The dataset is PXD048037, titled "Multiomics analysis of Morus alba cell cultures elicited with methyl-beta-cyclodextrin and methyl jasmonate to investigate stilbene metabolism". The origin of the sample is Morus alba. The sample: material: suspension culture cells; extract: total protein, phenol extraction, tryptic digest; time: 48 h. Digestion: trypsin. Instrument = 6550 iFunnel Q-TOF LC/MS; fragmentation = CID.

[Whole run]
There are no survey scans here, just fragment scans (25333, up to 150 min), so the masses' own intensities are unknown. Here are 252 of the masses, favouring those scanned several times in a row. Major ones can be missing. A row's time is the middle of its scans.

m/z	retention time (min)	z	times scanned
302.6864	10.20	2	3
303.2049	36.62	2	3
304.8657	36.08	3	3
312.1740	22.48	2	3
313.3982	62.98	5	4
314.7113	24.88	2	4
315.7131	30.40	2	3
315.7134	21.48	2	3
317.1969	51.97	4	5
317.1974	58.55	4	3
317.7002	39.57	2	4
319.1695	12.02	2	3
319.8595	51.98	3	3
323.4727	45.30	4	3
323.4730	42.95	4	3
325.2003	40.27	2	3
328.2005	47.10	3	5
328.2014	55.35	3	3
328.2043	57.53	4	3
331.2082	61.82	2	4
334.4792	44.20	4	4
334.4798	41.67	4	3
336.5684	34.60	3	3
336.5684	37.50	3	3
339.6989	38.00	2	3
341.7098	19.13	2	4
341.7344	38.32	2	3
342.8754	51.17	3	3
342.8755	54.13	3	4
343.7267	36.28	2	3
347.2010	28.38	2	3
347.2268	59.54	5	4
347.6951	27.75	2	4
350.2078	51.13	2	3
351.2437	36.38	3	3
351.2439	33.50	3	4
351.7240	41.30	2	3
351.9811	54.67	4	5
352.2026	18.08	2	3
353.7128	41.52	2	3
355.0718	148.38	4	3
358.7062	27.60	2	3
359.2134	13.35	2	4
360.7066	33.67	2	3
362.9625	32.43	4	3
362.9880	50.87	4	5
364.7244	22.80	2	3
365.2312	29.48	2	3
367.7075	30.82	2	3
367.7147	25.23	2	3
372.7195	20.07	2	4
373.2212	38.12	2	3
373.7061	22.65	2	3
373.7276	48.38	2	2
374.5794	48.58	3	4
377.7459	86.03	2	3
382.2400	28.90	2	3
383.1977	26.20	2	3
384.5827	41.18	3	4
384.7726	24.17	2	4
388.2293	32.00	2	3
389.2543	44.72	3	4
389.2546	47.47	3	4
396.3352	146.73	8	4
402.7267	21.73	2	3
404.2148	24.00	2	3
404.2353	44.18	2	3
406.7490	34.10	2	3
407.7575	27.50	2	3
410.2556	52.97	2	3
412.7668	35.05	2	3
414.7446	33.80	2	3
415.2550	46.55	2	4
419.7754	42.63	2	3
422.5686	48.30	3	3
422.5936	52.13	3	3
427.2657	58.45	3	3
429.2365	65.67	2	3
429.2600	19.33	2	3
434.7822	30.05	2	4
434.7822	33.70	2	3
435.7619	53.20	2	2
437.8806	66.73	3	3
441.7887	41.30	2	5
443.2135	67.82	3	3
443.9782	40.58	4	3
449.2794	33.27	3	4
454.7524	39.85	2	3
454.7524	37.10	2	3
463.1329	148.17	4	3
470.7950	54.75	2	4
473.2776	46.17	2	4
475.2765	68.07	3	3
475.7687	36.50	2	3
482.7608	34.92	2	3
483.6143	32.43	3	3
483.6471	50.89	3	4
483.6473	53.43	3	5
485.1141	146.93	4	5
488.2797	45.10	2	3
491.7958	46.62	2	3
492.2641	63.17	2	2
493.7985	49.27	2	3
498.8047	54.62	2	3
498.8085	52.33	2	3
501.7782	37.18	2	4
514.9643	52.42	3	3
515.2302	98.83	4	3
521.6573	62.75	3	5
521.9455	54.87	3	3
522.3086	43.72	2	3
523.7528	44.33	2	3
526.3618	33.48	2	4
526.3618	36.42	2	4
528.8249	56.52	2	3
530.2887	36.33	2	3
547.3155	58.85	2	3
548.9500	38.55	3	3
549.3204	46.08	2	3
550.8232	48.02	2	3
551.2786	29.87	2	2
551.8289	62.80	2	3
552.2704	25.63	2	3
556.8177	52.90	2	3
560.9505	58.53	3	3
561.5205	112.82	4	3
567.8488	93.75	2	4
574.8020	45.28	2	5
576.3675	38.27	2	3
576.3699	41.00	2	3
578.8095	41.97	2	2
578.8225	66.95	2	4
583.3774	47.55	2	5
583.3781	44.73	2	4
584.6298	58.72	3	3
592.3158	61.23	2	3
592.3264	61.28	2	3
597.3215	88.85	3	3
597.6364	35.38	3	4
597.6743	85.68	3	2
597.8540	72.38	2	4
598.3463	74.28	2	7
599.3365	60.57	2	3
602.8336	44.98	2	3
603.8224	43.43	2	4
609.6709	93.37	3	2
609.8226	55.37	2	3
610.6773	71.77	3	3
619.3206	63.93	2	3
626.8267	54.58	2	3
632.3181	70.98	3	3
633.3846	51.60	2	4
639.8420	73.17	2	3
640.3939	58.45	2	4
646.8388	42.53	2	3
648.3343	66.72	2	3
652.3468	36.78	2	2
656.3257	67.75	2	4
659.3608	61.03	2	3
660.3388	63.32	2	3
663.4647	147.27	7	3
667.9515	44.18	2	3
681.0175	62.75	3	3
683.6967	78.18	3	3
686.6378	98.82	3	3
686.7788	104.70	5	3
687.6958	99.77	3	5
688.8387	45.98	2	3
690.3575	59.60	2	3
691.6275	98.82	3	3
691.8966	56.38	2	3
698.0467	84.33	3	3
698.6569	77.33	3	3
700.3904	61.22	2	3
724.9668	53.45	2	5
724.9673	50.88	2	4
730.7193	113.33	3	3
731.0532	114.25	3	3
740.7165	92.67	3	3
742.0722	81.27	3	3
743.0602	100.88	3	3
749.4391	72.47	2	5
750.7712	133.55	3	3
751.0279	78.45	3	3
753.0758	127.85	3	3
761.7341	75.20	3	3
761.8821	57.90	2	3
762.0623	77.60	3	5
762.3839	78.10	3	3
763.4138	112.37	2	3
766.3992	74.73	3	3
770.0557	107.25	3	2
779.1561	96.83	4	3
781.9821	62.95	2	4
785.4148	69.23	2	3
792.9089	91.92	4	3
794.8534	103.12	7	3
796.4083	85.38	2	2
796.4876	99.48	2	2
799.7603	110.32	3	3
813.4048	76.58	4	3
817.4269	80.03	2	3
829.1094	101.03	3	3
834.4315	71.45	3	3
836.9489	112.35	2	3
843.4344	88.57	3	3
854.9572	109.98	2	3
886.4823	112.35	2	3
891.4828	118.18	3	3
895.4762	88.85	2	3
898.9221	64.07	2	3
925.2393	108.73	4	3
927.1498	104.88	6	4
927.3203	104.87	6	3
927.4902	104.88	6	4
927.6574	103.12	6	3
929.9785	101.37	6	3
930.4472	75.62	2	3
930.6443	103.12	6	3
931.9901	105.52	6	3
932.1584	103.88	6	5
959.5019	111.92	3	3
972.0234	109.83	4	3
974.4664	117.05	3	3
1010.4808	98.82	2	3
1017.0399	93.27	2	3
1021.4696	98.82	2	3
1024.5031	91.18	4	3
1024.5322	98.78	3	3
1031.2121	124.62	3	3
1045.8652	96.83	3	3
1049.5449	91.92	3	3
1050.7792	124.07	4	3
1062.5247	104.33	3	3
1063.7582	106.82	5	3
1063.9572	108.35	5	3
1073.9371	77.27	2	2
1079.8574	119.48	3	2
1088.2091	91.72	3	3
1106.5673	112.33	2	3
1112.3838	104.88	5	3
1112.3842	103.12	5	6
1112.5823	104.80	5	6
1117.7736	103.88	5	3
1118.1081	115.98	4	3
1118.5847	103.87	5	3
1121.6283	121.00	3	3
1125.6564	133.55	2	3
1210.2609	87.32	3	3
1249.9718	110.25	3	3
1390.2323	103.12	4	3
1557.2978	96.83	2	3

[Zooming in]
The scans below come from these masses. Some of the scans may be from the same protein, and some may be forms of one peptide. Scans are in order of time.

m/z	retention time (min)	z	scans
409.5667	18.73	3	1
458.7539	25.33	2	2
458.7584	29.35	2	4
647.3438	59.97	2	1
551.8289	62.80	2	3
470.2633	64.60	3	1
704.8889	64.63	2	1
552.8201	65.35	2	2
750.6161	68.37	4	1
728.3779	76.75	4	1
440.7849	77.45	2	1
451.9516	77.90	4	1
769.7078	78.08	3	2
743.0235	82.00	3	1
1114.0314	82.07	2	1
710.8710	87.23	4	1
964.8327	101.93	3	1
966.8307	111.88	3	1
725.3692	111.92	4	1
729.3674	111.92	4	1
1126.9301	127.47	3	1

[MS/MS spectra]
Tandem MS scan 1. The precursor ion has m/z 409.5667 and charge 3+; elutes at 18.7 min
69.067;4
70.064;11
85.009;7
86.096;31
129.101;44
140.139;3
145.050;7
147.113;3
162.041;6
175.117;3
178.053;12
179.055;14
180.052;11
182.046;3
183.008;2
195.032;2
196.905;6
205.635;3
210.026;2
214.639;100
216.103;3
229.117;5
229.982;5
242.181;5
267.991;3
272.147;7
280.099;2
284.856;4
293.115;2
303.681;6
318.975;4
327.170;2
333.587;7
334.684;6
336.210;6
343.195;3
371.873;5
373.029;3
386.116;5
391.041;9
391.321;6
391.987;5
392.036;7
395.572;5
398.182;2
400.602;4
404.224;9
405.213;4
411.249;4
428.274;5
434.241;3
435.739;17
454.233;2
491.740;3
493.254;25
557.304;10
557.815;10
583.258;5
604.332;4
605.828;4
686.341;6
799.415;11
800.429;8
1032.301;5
Assignments:
70.064 immonium P
86.096 immonium L/I
175.117 y1
214.639 y3^2
229.117 int. VE
242.181 b2
272.147 y4^2
343.195 int. KDV
411.249 y3-17
428.274 y3
435.739 y7^2
493.254 y8^2
557.304 y9^2
799.415 b7
Candidate peptides:
1. IKDVVEDPRR (prob. 99%)

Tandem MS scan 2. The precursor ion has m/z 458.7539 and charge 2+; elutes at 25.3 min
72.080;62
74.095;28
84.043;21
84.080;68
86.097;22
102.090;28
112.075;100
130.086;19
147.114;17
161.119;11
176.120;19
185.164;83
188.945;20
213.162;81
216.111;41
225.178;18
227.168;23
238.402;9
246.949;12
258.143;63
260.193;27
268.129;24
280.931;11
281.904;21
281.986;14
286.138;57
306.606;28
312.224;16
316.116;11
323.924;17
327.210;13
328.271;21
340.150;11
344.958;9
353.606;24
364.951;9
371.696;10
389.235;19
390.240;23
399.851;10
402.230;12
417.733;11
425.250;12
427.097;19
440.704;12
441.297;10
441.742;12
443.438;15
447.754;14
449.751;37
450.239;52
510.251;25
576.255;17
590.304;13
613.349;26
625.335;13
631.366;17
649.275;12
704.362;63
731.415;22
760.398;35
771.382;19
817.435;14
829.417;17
Assignments:
84.043 immonium E-18
84.080 immonium K-17
86.097 immonium L/I
130.086 y1-17
147.114 y1
258.143 a2
268.129 b2-18
286.138 b2
371.696 y6-18^2
389.235 y3
449.751 precursor-18^2
450.239 precursor-17^2
510.251 b4-18
613.349 y5-18
631.366 y5
760.398 y6
Candidate peptides:
1. [Formyl]-KEELLEK (prob. 60%)
2. K[Formyl]EELLEK (prob. 30%)
Too few site-determining ions to place the modification firmly.

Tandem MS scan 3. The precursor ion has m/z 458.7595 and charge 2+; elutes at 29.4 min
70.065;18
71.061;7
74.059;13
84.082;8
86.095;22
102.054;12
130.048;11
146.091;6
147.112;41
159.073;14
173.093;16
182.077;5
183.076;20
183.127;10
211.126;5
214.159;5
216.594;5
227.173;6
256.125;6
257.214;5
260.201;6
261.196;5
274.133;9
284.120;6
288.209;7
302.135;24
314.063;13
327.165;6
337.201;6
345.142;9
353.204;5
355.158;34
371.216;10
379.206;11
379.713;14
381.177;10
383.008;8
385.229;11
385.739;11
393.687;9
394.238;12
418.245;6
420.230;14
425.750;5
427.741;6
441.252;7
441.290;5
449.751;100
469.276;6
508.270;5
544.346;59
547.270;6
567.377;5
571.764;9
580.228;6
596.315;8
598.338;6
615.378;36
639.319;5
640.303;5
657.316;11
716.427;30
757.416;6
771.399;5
Assignments: no assignments
Candidate peptides: no confident match

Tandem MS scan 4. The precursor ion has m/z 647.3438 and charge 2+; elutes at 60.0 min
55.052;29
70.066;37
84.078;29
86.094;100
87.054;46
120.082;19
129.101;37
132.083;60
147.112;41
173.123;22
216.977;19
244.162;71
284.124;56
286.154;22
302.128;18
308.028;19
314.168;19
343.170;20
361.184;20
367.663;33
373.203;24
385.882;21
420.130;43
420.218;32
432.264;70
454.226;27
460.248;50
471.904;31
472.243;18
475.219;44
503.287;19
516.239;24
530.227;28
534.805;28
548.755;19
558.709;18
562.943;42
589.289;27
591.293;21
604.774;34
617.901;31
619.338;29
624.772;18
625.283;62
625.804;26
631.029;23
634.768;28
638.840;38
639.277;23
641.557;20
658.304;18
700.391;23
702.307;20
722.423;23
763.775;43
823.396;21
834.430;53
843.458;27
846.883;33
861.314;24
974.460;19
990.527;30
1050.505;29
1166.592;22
Assignments:
70.066 immonium P
87.054 immonium N
120.082 immonium F
129.101 a1
147.112 y1
244.162 y2
286.154 b2-18
343.170 b3-18
361.184 b3
460.248 b4
638.840 precursor-17^2
834.430 y7
990.527 y9
1050.505 b9
Candidate peptides:
1. [Formyl]-KFGVTEFVNPK (prob. 35%)
2. K[Formyl]FGVTEFVNPK (prob. 20%)
Too few site-determining ions to place the modification firmly.

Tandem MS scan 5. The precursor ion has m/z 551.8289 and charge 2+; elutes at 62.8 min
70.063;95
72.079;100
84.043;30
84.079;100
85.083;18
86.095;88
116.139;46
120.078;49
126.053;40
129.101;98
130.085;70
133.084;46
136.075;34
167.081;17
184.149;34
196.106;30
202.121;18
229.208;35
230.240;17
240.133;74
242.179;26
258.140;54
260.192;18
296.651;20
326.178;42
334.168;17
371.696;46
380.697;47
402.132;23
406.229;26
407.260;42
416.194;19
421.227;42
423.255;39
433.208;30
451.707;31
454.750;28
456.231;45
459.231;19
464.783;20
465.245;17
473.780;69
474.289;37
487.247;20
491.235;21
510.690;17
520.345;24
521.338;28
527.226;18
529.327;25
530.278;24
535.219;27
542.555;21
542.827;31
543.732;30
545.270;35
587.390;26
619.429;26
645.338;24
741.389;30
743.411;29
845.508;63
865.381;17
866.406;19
Assignments:
70.063 immonium P
72.079 immonium V
84.043 immonium E-18
84.079 immonium K-17
85.083 immonium K-17 13C
86.095 immonium L/I
120.078 immonium F
129.101 a1
130.085 y1-17
240.133 b2-18
258.140 b2
260.192 y2
407.260 y3
423.255 y7^2
464.783 y8-18^2
473.780 y8^2
520.345 y4
542.827 precursor-18^2
845.508 y7
Candidate peptides:
1. K[Formyl]TPEVIFLK (prob. 65%)
2. KT[Formyl]PEVIFLK (prob. 15%)
3. [Formyl]-KTPEVIFLK (prob. 15%)
Too few site-determining ions to place the modification firmly.

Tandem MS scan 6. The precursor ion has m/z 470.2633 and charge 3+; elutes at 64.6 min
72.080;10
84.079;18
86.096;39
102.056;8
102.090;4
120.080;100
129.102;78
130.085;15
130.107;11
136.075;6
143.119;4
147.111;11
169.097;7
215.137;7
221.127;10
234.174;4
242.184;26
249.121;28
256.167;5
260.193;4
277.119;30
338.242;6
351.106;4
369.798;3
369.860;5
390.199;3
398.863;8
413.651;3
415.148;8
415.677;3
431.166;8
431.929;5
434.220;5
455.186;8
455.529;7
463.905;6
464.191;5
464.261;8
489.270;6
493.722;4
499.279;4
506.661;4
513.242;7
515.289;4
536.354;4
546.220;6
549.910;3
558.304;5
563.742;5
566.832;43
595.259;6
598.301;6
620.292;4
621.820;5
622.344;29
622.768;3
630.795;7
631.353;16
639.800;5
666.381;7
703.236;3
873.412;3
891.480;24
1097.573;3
Assignments:
84.079 immonium K-17
86.096 immonium L/I
120.080 immonium F
129.102 y1-18
130.085 y1-17
130.107 y1-18 13C
136.075 immonium Y
147.111 y1
242.184 y2-18
249.121 a2
260.193 y2
277.119 b2
390.199 b3
464.261 precursor-18^3
536.354 y4
566.832 y9^2
622.344 y10-18^2
631.353 y10^2
891.480 y7
Candidate peptides:
1. FELKPEEYILK (prob. 99%)

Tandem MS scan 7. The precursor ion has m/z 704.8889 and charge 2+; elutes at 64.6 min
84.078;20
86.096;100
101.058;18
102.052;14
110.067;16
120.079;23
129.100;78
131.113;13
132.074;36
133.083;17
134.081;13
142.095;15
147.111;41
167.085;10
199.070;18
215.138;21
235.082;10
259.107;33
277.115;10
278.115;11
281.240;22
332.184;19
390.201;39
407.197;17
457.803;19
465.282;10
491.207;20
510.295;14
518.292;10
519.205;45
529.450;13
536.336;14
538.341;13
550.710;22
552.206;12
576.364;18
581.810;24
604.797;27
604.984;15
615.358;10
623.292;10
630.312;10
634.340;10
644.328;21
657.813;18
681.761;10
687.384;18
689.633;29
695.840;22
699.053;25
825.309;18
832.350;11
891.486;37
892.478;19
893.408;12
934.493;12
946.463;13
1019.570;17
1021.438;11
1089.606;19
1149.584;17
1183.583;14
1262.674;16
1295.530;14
The same neutral mass as scan 6, in a different charge state and at about the same time. The peaks in common include scan 6's b2, b3, y1 and y7.
Assignments:
86.096 immonium L/I
120.079 immonium F
129.100 y1-18
147.111 y1
259.107 b2-18
277.115 b2
390.201 b3
510.295 y8^2
518.292 b4
519.205 int. PEEY
536.336 y4
615.358 b5
891.486 y7
1019.570 y8
1149.584 b9
1262.674 b10
Candidate peptides:
1. FELKPEEYILK (prob. 99%)

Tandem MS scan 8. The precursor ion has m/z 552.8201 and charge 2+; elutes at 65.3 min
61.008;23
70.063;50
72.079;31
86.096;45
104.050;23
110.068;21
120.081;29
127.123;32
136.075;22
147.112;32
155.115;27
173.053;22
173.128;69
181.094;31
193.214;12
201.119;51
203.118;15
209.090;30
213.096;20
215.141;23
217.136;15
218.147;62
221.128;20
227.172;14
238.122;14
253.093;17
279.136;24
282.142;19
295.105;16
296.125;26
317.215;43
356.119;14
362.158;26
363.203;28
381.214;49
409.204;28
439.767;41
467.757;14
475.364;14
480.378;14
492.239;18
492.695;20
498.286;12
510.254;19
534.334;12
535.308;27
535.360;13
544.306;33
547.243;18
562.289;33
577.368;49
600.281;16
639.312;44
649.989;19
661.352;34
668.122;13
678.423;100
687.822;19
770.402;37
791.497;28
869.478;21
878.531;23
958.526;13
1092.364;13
Assignments:
70.063 immonium P
72.079 immonium V
86.096 immonium L/I
120.081 immonium F
147.112 y1
201.119 y2-17
209.090 b2-18
218.147 y2
296.125 b3-18
317.215 y3
409.204 b4-18
439.767 y8^2
510.254 b5-18
544.306 precursor-17^2
577.368 y5
678.423 y6
770.402 b7-18
791.497 y7
869.478 b8-18
878.531 y8
958.526 b9
Candidate peptides:
1. EPSITFLVAK (prob. 99%)

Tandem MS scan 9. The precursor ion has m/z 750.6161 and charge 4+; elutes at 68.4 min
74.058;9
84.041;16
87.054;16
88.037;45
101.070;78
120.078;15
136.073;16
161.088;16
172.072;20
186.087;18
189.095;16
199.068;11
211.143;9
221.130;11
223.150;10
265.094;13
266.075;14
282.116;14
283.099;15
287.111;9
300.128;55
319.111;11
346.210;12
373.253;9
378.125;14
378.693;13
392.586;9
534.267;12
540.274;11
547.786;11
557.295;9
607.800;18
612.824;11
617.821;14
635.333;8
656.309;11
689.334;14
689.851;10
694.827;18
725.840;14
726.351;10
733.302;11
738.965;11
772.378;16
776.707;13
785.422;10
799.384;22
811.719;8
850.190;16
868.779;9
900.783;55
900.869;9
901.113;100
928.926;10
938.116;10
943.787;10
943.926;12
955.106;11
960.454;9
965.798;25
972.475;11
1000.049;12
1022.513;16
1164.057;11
Assignments:
87.054 a1
101.070 immonium Q
120.078 immonium F
136.073 immonium Y
172.072 b2
282.116 b3-18
283.099 b3-17
300.128 b3
534.267 y5
607.800 b11^2
617.821 y11^2
656.309 b6-17
725.840 y13^2
772.378 y7
799.384 y14^2
900.783 y24^3
901.113 y24^3 13C
972.475 y18^2
1164.057 y21^2
Candidate peptides:
1. NGQPIYHFVGTSTFSEYTVVHTGC[Carbamidomethyl]VAK (prob. 90%)

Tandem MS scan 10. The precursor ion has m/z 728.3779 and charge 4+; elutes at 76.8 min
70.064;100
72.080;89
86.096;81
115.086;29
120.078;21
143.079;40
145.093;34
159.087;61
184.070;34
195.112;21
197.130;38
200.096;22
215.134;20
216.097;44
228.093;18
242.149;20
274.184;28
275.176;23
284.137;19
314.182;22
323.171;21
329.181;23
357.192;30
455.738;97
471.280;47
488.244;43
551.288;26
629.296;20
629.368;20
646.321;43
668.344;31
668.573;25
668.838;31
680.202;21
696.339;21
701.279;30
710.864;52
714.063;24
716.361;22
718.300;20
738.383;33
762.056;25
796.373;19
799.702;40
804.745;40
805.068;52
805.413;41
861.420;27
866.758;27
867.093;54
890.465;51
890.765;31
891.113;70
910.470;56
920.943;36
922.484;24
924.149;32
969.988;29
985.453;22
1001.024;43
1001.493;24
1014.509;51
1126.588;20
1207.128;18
Assignments:
70.064 immonium P
72.080 immonium V
86.096 immonium L/I
115.086 a2
242.149 b3
274.184 y2
323.171 int. PPQ
357.192 int. VAW
455.738 y8^2
710.864 y13-17^2
716.361 y6
804.745 y22^3
866.758 y23^3
867.093 y23^3 13C
890.465 y24^3
910.470 y8
1001.024 b19^2
Candidate peptides:
1. AAVAWEAGKPLVIEEVEVAPPQANEVR with a potassium ion in place of a proton (+37.956 Da); the site is not settled (prob. 40%)

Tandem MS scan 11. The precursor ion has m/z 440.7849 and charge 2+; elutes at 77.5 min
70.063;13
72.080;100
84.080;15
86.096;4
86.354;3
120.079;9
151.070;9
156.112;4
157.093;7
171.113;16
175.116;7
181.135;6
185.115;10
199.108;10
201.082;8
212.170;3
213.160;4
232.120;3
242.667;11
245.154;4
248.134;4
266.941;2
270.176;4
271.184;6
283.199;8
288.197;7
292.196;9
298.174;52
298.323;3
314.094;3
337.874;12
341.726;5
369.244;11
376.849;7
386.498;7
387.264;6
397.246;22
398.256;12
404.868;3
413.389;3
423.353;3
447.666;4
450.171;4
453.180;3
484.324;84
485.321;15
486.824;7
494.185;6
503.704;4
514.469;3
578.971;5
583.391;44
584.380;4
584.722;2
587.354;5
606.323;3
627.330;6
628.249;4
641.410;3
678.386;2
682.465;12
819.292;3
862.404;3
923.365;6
Assignments:
70.063 immonium P
72.080 immonium V
86.096 immonium L/I
171.113 a2
175.116 y1
199.108 b2
213.160 int. LV
242.667 y4^2
292.196 y5^2
298.174 b3
397.246 b4
484.324 y4
583.391 y5
682.465 y6
Candidate peptides:
1. [Formyl]-GLVVPVLR (prob. 85%)

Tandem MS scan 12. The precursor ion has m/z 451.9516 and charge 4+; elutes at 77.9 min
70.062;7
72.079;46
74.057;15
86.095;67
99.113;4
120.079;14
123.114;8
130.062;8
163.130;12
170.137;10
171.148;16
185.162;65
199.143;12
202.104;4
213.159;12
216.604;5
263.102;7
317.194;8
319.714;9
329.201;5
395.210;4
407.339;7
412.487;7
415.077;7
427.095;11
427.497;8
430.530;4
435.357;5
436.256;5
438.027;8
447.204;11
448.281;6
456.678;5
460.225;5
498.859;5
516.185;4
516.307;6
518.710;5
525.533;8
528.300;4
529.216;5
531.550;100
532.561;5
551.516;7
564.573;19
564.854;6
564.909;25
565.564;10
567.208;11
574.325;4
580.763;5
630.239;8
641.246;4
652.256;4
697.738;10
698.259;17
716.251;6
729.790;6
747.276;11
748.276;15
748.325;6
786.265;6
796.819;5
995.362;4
Assignments: no assignments
Candidate peptides: unidentified

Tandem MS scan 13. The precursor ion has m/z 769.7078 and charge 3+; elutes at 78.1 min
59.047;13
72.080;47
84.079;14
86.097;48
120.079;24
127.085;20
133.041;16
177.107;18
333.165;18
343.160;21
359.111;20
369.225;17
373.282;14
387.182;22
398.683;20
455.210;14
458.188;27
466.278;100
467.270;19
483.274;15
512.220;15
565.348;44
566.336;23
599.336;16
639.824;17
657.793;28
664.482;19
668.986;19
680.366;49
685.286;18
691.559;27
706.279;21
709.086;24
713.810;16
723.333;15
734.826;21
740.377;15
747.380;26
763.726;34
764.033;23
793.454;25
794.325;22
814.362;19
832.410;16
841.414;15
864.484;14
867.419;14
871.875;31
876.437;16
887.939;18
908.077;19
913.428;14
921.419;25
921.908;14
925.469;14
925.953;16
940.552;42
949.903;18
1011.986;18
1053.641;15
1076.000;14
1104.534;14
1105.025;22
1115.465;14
Assignments: no assignments
Candidate peptides: none found

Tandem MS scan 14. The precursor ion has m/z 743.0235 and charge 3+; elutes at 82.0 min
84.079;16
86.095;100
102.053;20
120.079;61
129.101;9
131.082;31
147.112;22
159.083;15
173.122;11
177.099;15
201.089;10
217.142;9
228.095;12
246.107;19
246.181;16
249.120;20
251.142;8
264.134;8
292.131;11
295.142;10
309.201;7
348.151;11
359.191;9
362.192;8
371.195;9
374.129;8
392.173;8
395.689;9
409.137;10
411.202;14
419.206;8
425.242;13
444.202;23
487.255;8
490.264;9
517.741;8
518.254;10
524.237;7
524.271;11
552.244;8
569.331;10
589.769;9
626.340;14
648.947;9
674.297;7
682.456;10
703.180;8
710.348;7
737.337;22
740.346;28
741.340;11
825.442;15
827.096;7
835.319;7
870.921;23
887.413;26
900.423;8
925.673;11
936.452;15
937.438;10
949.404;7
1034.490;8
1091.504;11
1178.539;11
Assignments:
86.095 immonium L/I
120.079 immonium F
129.101 y1-18
131.082 a2
147.112 y1
228.095 b3-18
246.107 b3
246.181 y2
264.134 int. QY-28
292.131 int. QY
295.142 int. FF
359.191 b4
444.202 y7^2
487.255 b5
517.741 y8^2
524.271 y4
589.769 y10^2
710.348 y13^2
737.337 precursor-17^3
740.346 y6
870.921 y16^2
887.413 y7
936.452 b10
1034.490 y8
1091.504 y9
1178.539 y10
Candidate peptides:
1. SASIQYGTGAISGFFSEDYVK (prob. 99%)

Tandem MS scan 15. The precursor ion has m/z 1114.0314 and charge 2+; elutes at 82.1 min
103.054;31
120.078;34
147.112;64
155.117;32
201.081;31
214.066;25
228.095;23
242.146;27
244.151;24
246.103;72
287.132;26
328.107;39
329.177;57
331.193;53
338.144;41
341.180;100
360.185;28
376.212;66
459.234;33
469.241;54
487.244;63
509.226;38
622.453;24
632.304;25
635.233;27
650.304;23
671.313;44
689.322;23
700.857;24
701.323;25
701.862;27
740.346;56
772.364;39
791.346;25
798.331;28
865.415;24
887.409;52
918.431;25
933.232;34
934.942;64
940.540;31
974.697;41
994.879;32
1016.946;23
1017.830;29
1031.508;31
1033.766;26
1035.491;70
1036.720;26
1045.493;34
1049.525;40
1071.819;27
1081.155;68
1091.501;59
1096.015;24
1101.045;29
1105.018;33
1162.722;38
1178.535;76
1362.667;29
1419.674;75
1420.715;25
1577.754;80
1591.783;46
The same neutral mass as scan 14, at another charge and at about the same time. Shared peaks include scan 14's b5, y1, y6, y7, y9 and y10.
Assignments:
120.078 immonium F
147.112 y1
228.095 b3-18
287.132 int. GTGA
341.180 b4-18
469.241 b5-18
487.244 b5
632.304 b6-18
650.304 b6
689.322 b7-18
740.346 y6
791.346 b8-17
865.415 b9
887.409 y7
918.431 b10-18
934.942 y17^2
1031.508 b11-18
1049.525 b11
1091.501 y9
1105.018 precursor-18^2
1178.535 y10
1362.667 y12
1419.674 y13
1577.754 y15
Candidate peptides:
1. SASIQYGTGAISGFFSEDYVK (prob. 99%)

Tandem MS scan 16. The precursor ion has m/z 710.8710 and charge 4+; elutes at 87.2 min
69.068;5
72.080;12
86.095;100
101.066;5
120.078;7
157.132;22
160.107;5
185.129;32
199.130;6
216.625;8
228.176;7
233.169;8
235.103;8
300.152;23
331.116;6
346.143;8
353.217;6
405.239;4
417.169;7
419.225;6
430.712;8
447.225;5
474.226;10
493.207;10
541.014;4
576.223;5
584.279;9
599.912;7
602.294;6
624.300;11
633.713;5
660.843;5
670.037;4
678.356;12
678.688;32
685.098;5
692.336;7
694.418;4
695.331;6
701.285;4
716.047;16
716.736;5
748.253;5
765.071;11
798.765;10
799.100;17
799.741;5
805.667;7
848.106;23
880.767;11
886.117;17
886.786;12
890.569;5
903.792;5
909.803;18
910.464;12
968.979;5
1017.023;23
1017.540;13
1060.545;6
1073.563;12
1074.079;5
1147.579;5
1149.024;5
Assignments:
72.080 immonium V
86.095 immonium L/I
120.078 immonium F
157.132 a2
185.129 b2
300.152 b3
419.225 a4
430.712 y7^2
447.225 b4
678.356 y18^3
695.331 b6
716.047 y19^3
765.071 y20^3
798.765 y21^3
799.100 y21^3 13C
886.117 y23^3
909.803 y24^3
910.464 y16-17^2
1017.023 y18^2
1073.563 y19^2
Candidate peptides:
1. IADFTFIPVEHGEGLQILHYEVGQK (prob. 90%)

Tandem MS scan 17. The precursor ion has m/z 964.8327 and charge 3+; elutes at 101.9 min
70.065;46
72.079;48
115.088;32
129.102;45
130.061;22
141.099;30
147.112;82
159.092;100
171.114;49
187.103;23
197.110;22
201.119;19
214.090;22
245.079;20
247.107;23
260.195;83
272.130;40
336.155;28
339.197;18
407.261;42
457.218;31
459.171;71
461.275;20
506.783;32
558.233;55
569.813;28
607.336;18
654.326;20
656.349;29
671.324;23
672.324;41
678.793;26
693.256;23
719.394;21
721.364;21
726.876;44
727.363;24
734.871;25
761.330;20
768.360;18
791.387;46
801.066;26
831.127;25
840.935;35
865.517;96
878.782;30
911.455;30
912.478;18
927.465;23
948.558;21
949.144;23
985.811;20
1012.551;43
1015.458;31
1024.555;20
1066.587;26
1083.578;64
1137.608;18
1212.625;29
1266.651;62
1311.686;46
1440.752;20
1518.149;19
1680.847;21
Assignments:
70.065 immonium P
72.079 immonium V
129.102 y1-18
147.112 y1
159.092 immonium W
171.114 int. VA
187.103 a2
260.195 y2
407.261 y3
459.171 int. DVDE
506.783 y8^2
558.233 b5
656.349 y11^2
671.324 b6
726.876 b13^2
791.387 b14^2
840.935 b15^2
865.517 y7
1012.551 y8
1066.587 b10
1083.578 y9
1137.608 b11
1212.625 y10
1266.651 b12
1311.686 y11
1440.752 y12
1680.847 b15
Candidate peptides:
1. VDVDELKPVAAEWEVEAM[Oxidation]PTFLFLK (prob. 99%)

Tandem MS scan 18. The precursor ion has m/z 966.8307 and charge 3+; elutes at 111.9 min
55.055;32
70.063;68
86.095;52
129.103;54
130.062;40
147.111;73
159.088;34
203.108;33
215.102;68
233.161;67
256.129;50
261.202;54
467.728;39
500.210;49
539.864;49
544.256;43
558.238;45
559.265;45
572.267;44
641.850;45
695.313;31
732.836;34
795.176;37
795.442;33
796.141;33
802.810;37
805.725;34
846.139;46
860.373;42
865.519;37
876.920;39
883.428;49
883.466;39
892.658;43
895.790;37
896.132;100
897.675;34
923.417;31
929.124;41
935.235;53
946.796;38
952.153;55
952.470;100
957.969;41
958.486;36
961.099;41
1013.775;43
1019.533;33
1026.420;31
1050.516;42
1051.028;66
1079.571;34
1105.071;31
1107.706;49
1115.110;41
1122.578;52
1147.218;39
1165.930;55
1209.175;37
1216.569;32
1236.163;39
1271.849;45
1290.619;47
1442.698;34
Assignments:
70.063 immonium P
86.095 immonium L/I
129.103 y1-18
147.111 y1
215.102 b2
558.238 b5
865.519 y7
952.470 y16^2
1050.516 y18^2
Candidate peptides:
1. VDVDELKPVAAEWEVEAMPTFLFLK + a sodium ion in place of a proton (+21.982 Da) (site open) (prob. 35%)

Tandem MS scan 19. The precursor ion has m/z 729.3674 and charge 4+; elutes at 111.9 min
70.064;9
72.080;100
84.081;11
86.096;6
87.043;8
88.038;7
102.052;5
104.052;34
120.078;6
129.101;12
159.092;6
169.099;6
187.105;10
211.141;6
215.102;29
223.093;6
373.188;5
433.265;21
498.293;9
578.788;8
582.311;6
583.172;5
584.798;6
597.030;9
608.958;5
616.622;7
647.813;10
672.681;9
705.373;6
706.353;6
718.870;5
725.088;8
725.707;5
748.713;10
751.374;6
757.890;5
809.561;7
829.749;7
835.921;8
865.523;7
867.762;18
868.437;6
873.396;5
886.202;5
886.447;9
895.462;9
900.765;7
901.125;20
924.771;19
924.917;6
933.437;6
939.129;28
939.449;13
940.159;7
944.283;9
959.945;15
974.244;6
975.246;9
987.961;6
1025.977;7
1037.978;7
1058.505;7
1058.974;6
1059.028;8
Assignments:
70.064 immonium P
72.080 immonium V
84.081 immonium K-17
86.096 immonium L/I
88.038 immonium D
104.052 immonium M
129.101 y1-18
159.092 immonium W
187.105 a2
215.102 b2
433.265 y7^2
748.713 y19^3
865.523 y7
867.762 y22^3
939.129 y24^3
959.945 b17^2
1058.505 y18^2
Candidate peptides:
1. VDVDELKPVAAEWEVEAMPTFLFLK and a potassium ion in place of a proton (+37.956 Da), position not fixed by the fragments (prob. 35%)

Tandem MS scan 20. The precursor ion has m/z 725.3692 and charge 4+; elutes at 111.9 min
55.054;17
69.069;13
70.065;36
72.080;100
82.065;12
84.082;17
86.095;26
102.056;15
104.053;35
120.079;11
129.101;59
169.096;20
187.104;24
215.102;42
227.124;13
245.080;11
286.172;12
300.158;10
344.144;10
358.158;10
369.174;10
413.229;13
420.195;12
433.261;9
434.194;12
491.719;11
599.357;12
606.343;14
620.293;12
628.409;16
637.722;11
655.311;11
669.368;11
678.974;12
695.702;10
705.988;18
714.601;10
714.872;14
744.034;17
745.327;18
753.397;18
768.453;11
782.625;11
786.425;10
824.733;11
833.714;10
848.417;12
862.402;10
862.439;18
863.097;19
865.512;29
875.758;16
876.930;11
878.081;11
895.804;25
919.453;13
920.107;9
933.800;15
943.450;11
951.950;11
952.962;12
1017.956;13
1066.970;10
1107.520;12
Assignments:
70.065 immonium P
72.080 immonium V
84.082 immonium K-17
86.095 immonium L/I
102.056 immonium E
104.053 immonium M
120.079 immonium F
129.101 y1-18
187.104 a2
215.102 b2
286.172 a3
344.144 int. VDE
358.158 int. DEL
433.261 y7^2
768.453 y6
862.439 y22^3
865.512 y7
933.800 y24^3
943.450 b17-17^2
951.950 b17^2
1107.520 b20-18^2
Candidate peptides:
1. VDVDELKPVAAEWEVEAMPTFLFLK with a sodium ion in place of a proton (+21.982 Da); the site is not settled (prob. 40%)

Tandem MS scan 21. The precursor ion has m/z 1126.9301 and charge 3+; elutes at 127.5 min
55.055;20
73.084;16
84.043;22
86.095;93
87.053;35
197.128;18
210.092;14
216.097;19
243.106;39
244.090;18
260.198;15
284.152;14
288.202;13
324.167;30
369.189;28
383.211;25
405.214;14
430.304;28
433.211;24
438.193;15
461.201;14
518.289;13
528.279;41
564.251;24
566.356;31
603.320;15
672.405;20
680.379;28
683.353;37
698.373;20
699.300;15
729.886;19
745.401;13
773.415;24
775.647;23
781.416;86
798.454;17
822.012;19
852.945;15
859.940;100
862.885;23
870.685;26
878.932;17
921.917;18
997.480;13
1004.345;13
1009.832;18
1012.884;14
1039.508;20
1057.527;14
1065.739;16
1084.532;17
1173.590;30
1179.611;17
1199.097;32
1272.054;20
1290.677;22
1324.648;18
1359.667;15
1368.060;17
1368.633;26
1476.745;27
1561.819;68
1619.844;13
Assignments:
86.095 immonium L/I
260.198 y2
383.211 int. PVW
405.214 a4
430.304 y4
433.211 b4
528.279 b5-18
603.320 b6
672.405 y6
683.353 y11^2
773.415 b8
781.416 y13^2
1179.611 y10
1290.677 b12
1561.819 y13
Candidate peptides:
1. FDGILGLGFQEISVGNAVPVWYNMVNQGLLK (prob. 90%)

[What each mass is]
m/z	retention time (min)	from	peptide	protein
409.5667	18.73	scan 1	IKDVVEDPRR	dihydrolipoyllysine-residue succinyltransferase (W9R4B7)
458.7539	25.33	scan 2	[Formyl]-KEELLEK (site uncertain)	Thioredoxin H-type 1 (W9S3Z3)
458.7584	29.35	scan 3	unassigned	-
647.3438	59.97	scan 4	[Formyl]-KFGVTEFVNPK (only a guess)	Alcohol dehydrogenase 1 (W9SL73), if the peptide is right
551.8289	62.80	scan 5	K[Formyl]TPEVIFLK (site uncertain)	Thioredoxin H-type 1 (W9S3Z3)
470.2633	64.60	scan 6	FELKPEEYILK	Aspartic proteinase (W9RRG4)
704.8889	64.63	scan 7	FELKPEEYILK	Aspartic proteinase (W9RRG4)
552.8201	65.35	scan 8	EPSITFLVAK	Aspartic proteinase (W9RRG4)
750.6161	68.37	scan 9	NGQPIYHFVGTSTFSEYTVVHTGC[Carbamidomethyl]VAK	a variant or close relative of Alcohol dehydrogenase 1 (W9SL73)
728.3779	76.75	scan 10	AAVAWEAGKPLVIEEVEVAPPQANEVR + a potassium ion in place of a proton (+37.956 Da) (site open) (only a guess)	Alcohol dehydrogenase 1 (W9SL73), if the peptide is right
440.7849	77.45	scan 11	[Formyl]-GLVVPVLR	dihydrolipoyllysine-residue succinyltransferase (W9R4B7)
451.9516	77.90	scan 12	unassigned	-
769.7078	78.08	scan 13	unassigned	-
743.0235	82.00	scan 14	SASIQYGTGAISGFFSEDYVK	Aspartic proteinase (W9RRG4)
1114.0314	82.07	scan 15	SASIQYGTGAISGFFSEDYVK	Aspartic proteinase (W9RRG4)
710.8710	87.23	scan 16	IADFTFIPVEHGEGLQILHYEVGQK	procollagen-proline 4-dioxygenase (W9SCS8)
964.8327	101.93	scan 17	VDVDELKPVAAEWEVEAM[Oxidation]PTFLFLK	Thioredoxin H-type 1 (W9S3Z3)
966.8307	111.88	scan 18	VDVDELKPVAAEWEVEAMPTFLFLK, carrying a sodium ion in place of a proton (+21.982 Da) at an undetermined site (only a guess)	Thioredoxin H-type 1 (W9S3Z3), if the peptide is right
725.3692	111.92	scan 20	VDVDELKPVAAEWEVEAMPTFLFLK and a sodium ion in place of a proton (+21.982 Da), position not fixed by the fragments (only a guess)	Thioredoxin H-type 1 (W9S3Z3), if the peptide is right
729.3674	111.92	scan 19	VDVDELKPVAAEWEVEAMPTFLFLK + a potassium ion in place of a proton (+37.956 Da) (site open) (only a guess)	Thioredoxin H-type 1 (W9S3Z3), if the peptide is right
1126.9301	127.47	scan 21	FDGILGLGFQEISVGNAVPVWYNMVNQGLLK	Aspartic proteinase (W9RRG4)

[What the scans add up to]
- Scans 1 and 11: 2 peptides of dihydrolipoyllysine-residue succinyltransferase (L484_011938, W9R4B7, Morus notabilis). These scans cover residues 297-304 and 410-419 of its 424 residues.
- Scans 2, 5 and 17: 3 peptides of Thioredoxin H-type 1 (L484_021898, W9S3Z3, Morus notabilis). These scans cover residues 114-147 and 160-166 of its 174 residues. Scans 18, 19 and 20 may belong here too.
- Scans 6, 7, 8, 14, 15 and 21: 4 peptides of Aspartic proteinase (L484_008067, W9RRG4, Morus notabilis). These scans cover residues 147-167, 184-224 and 451-461 of its 514 residues.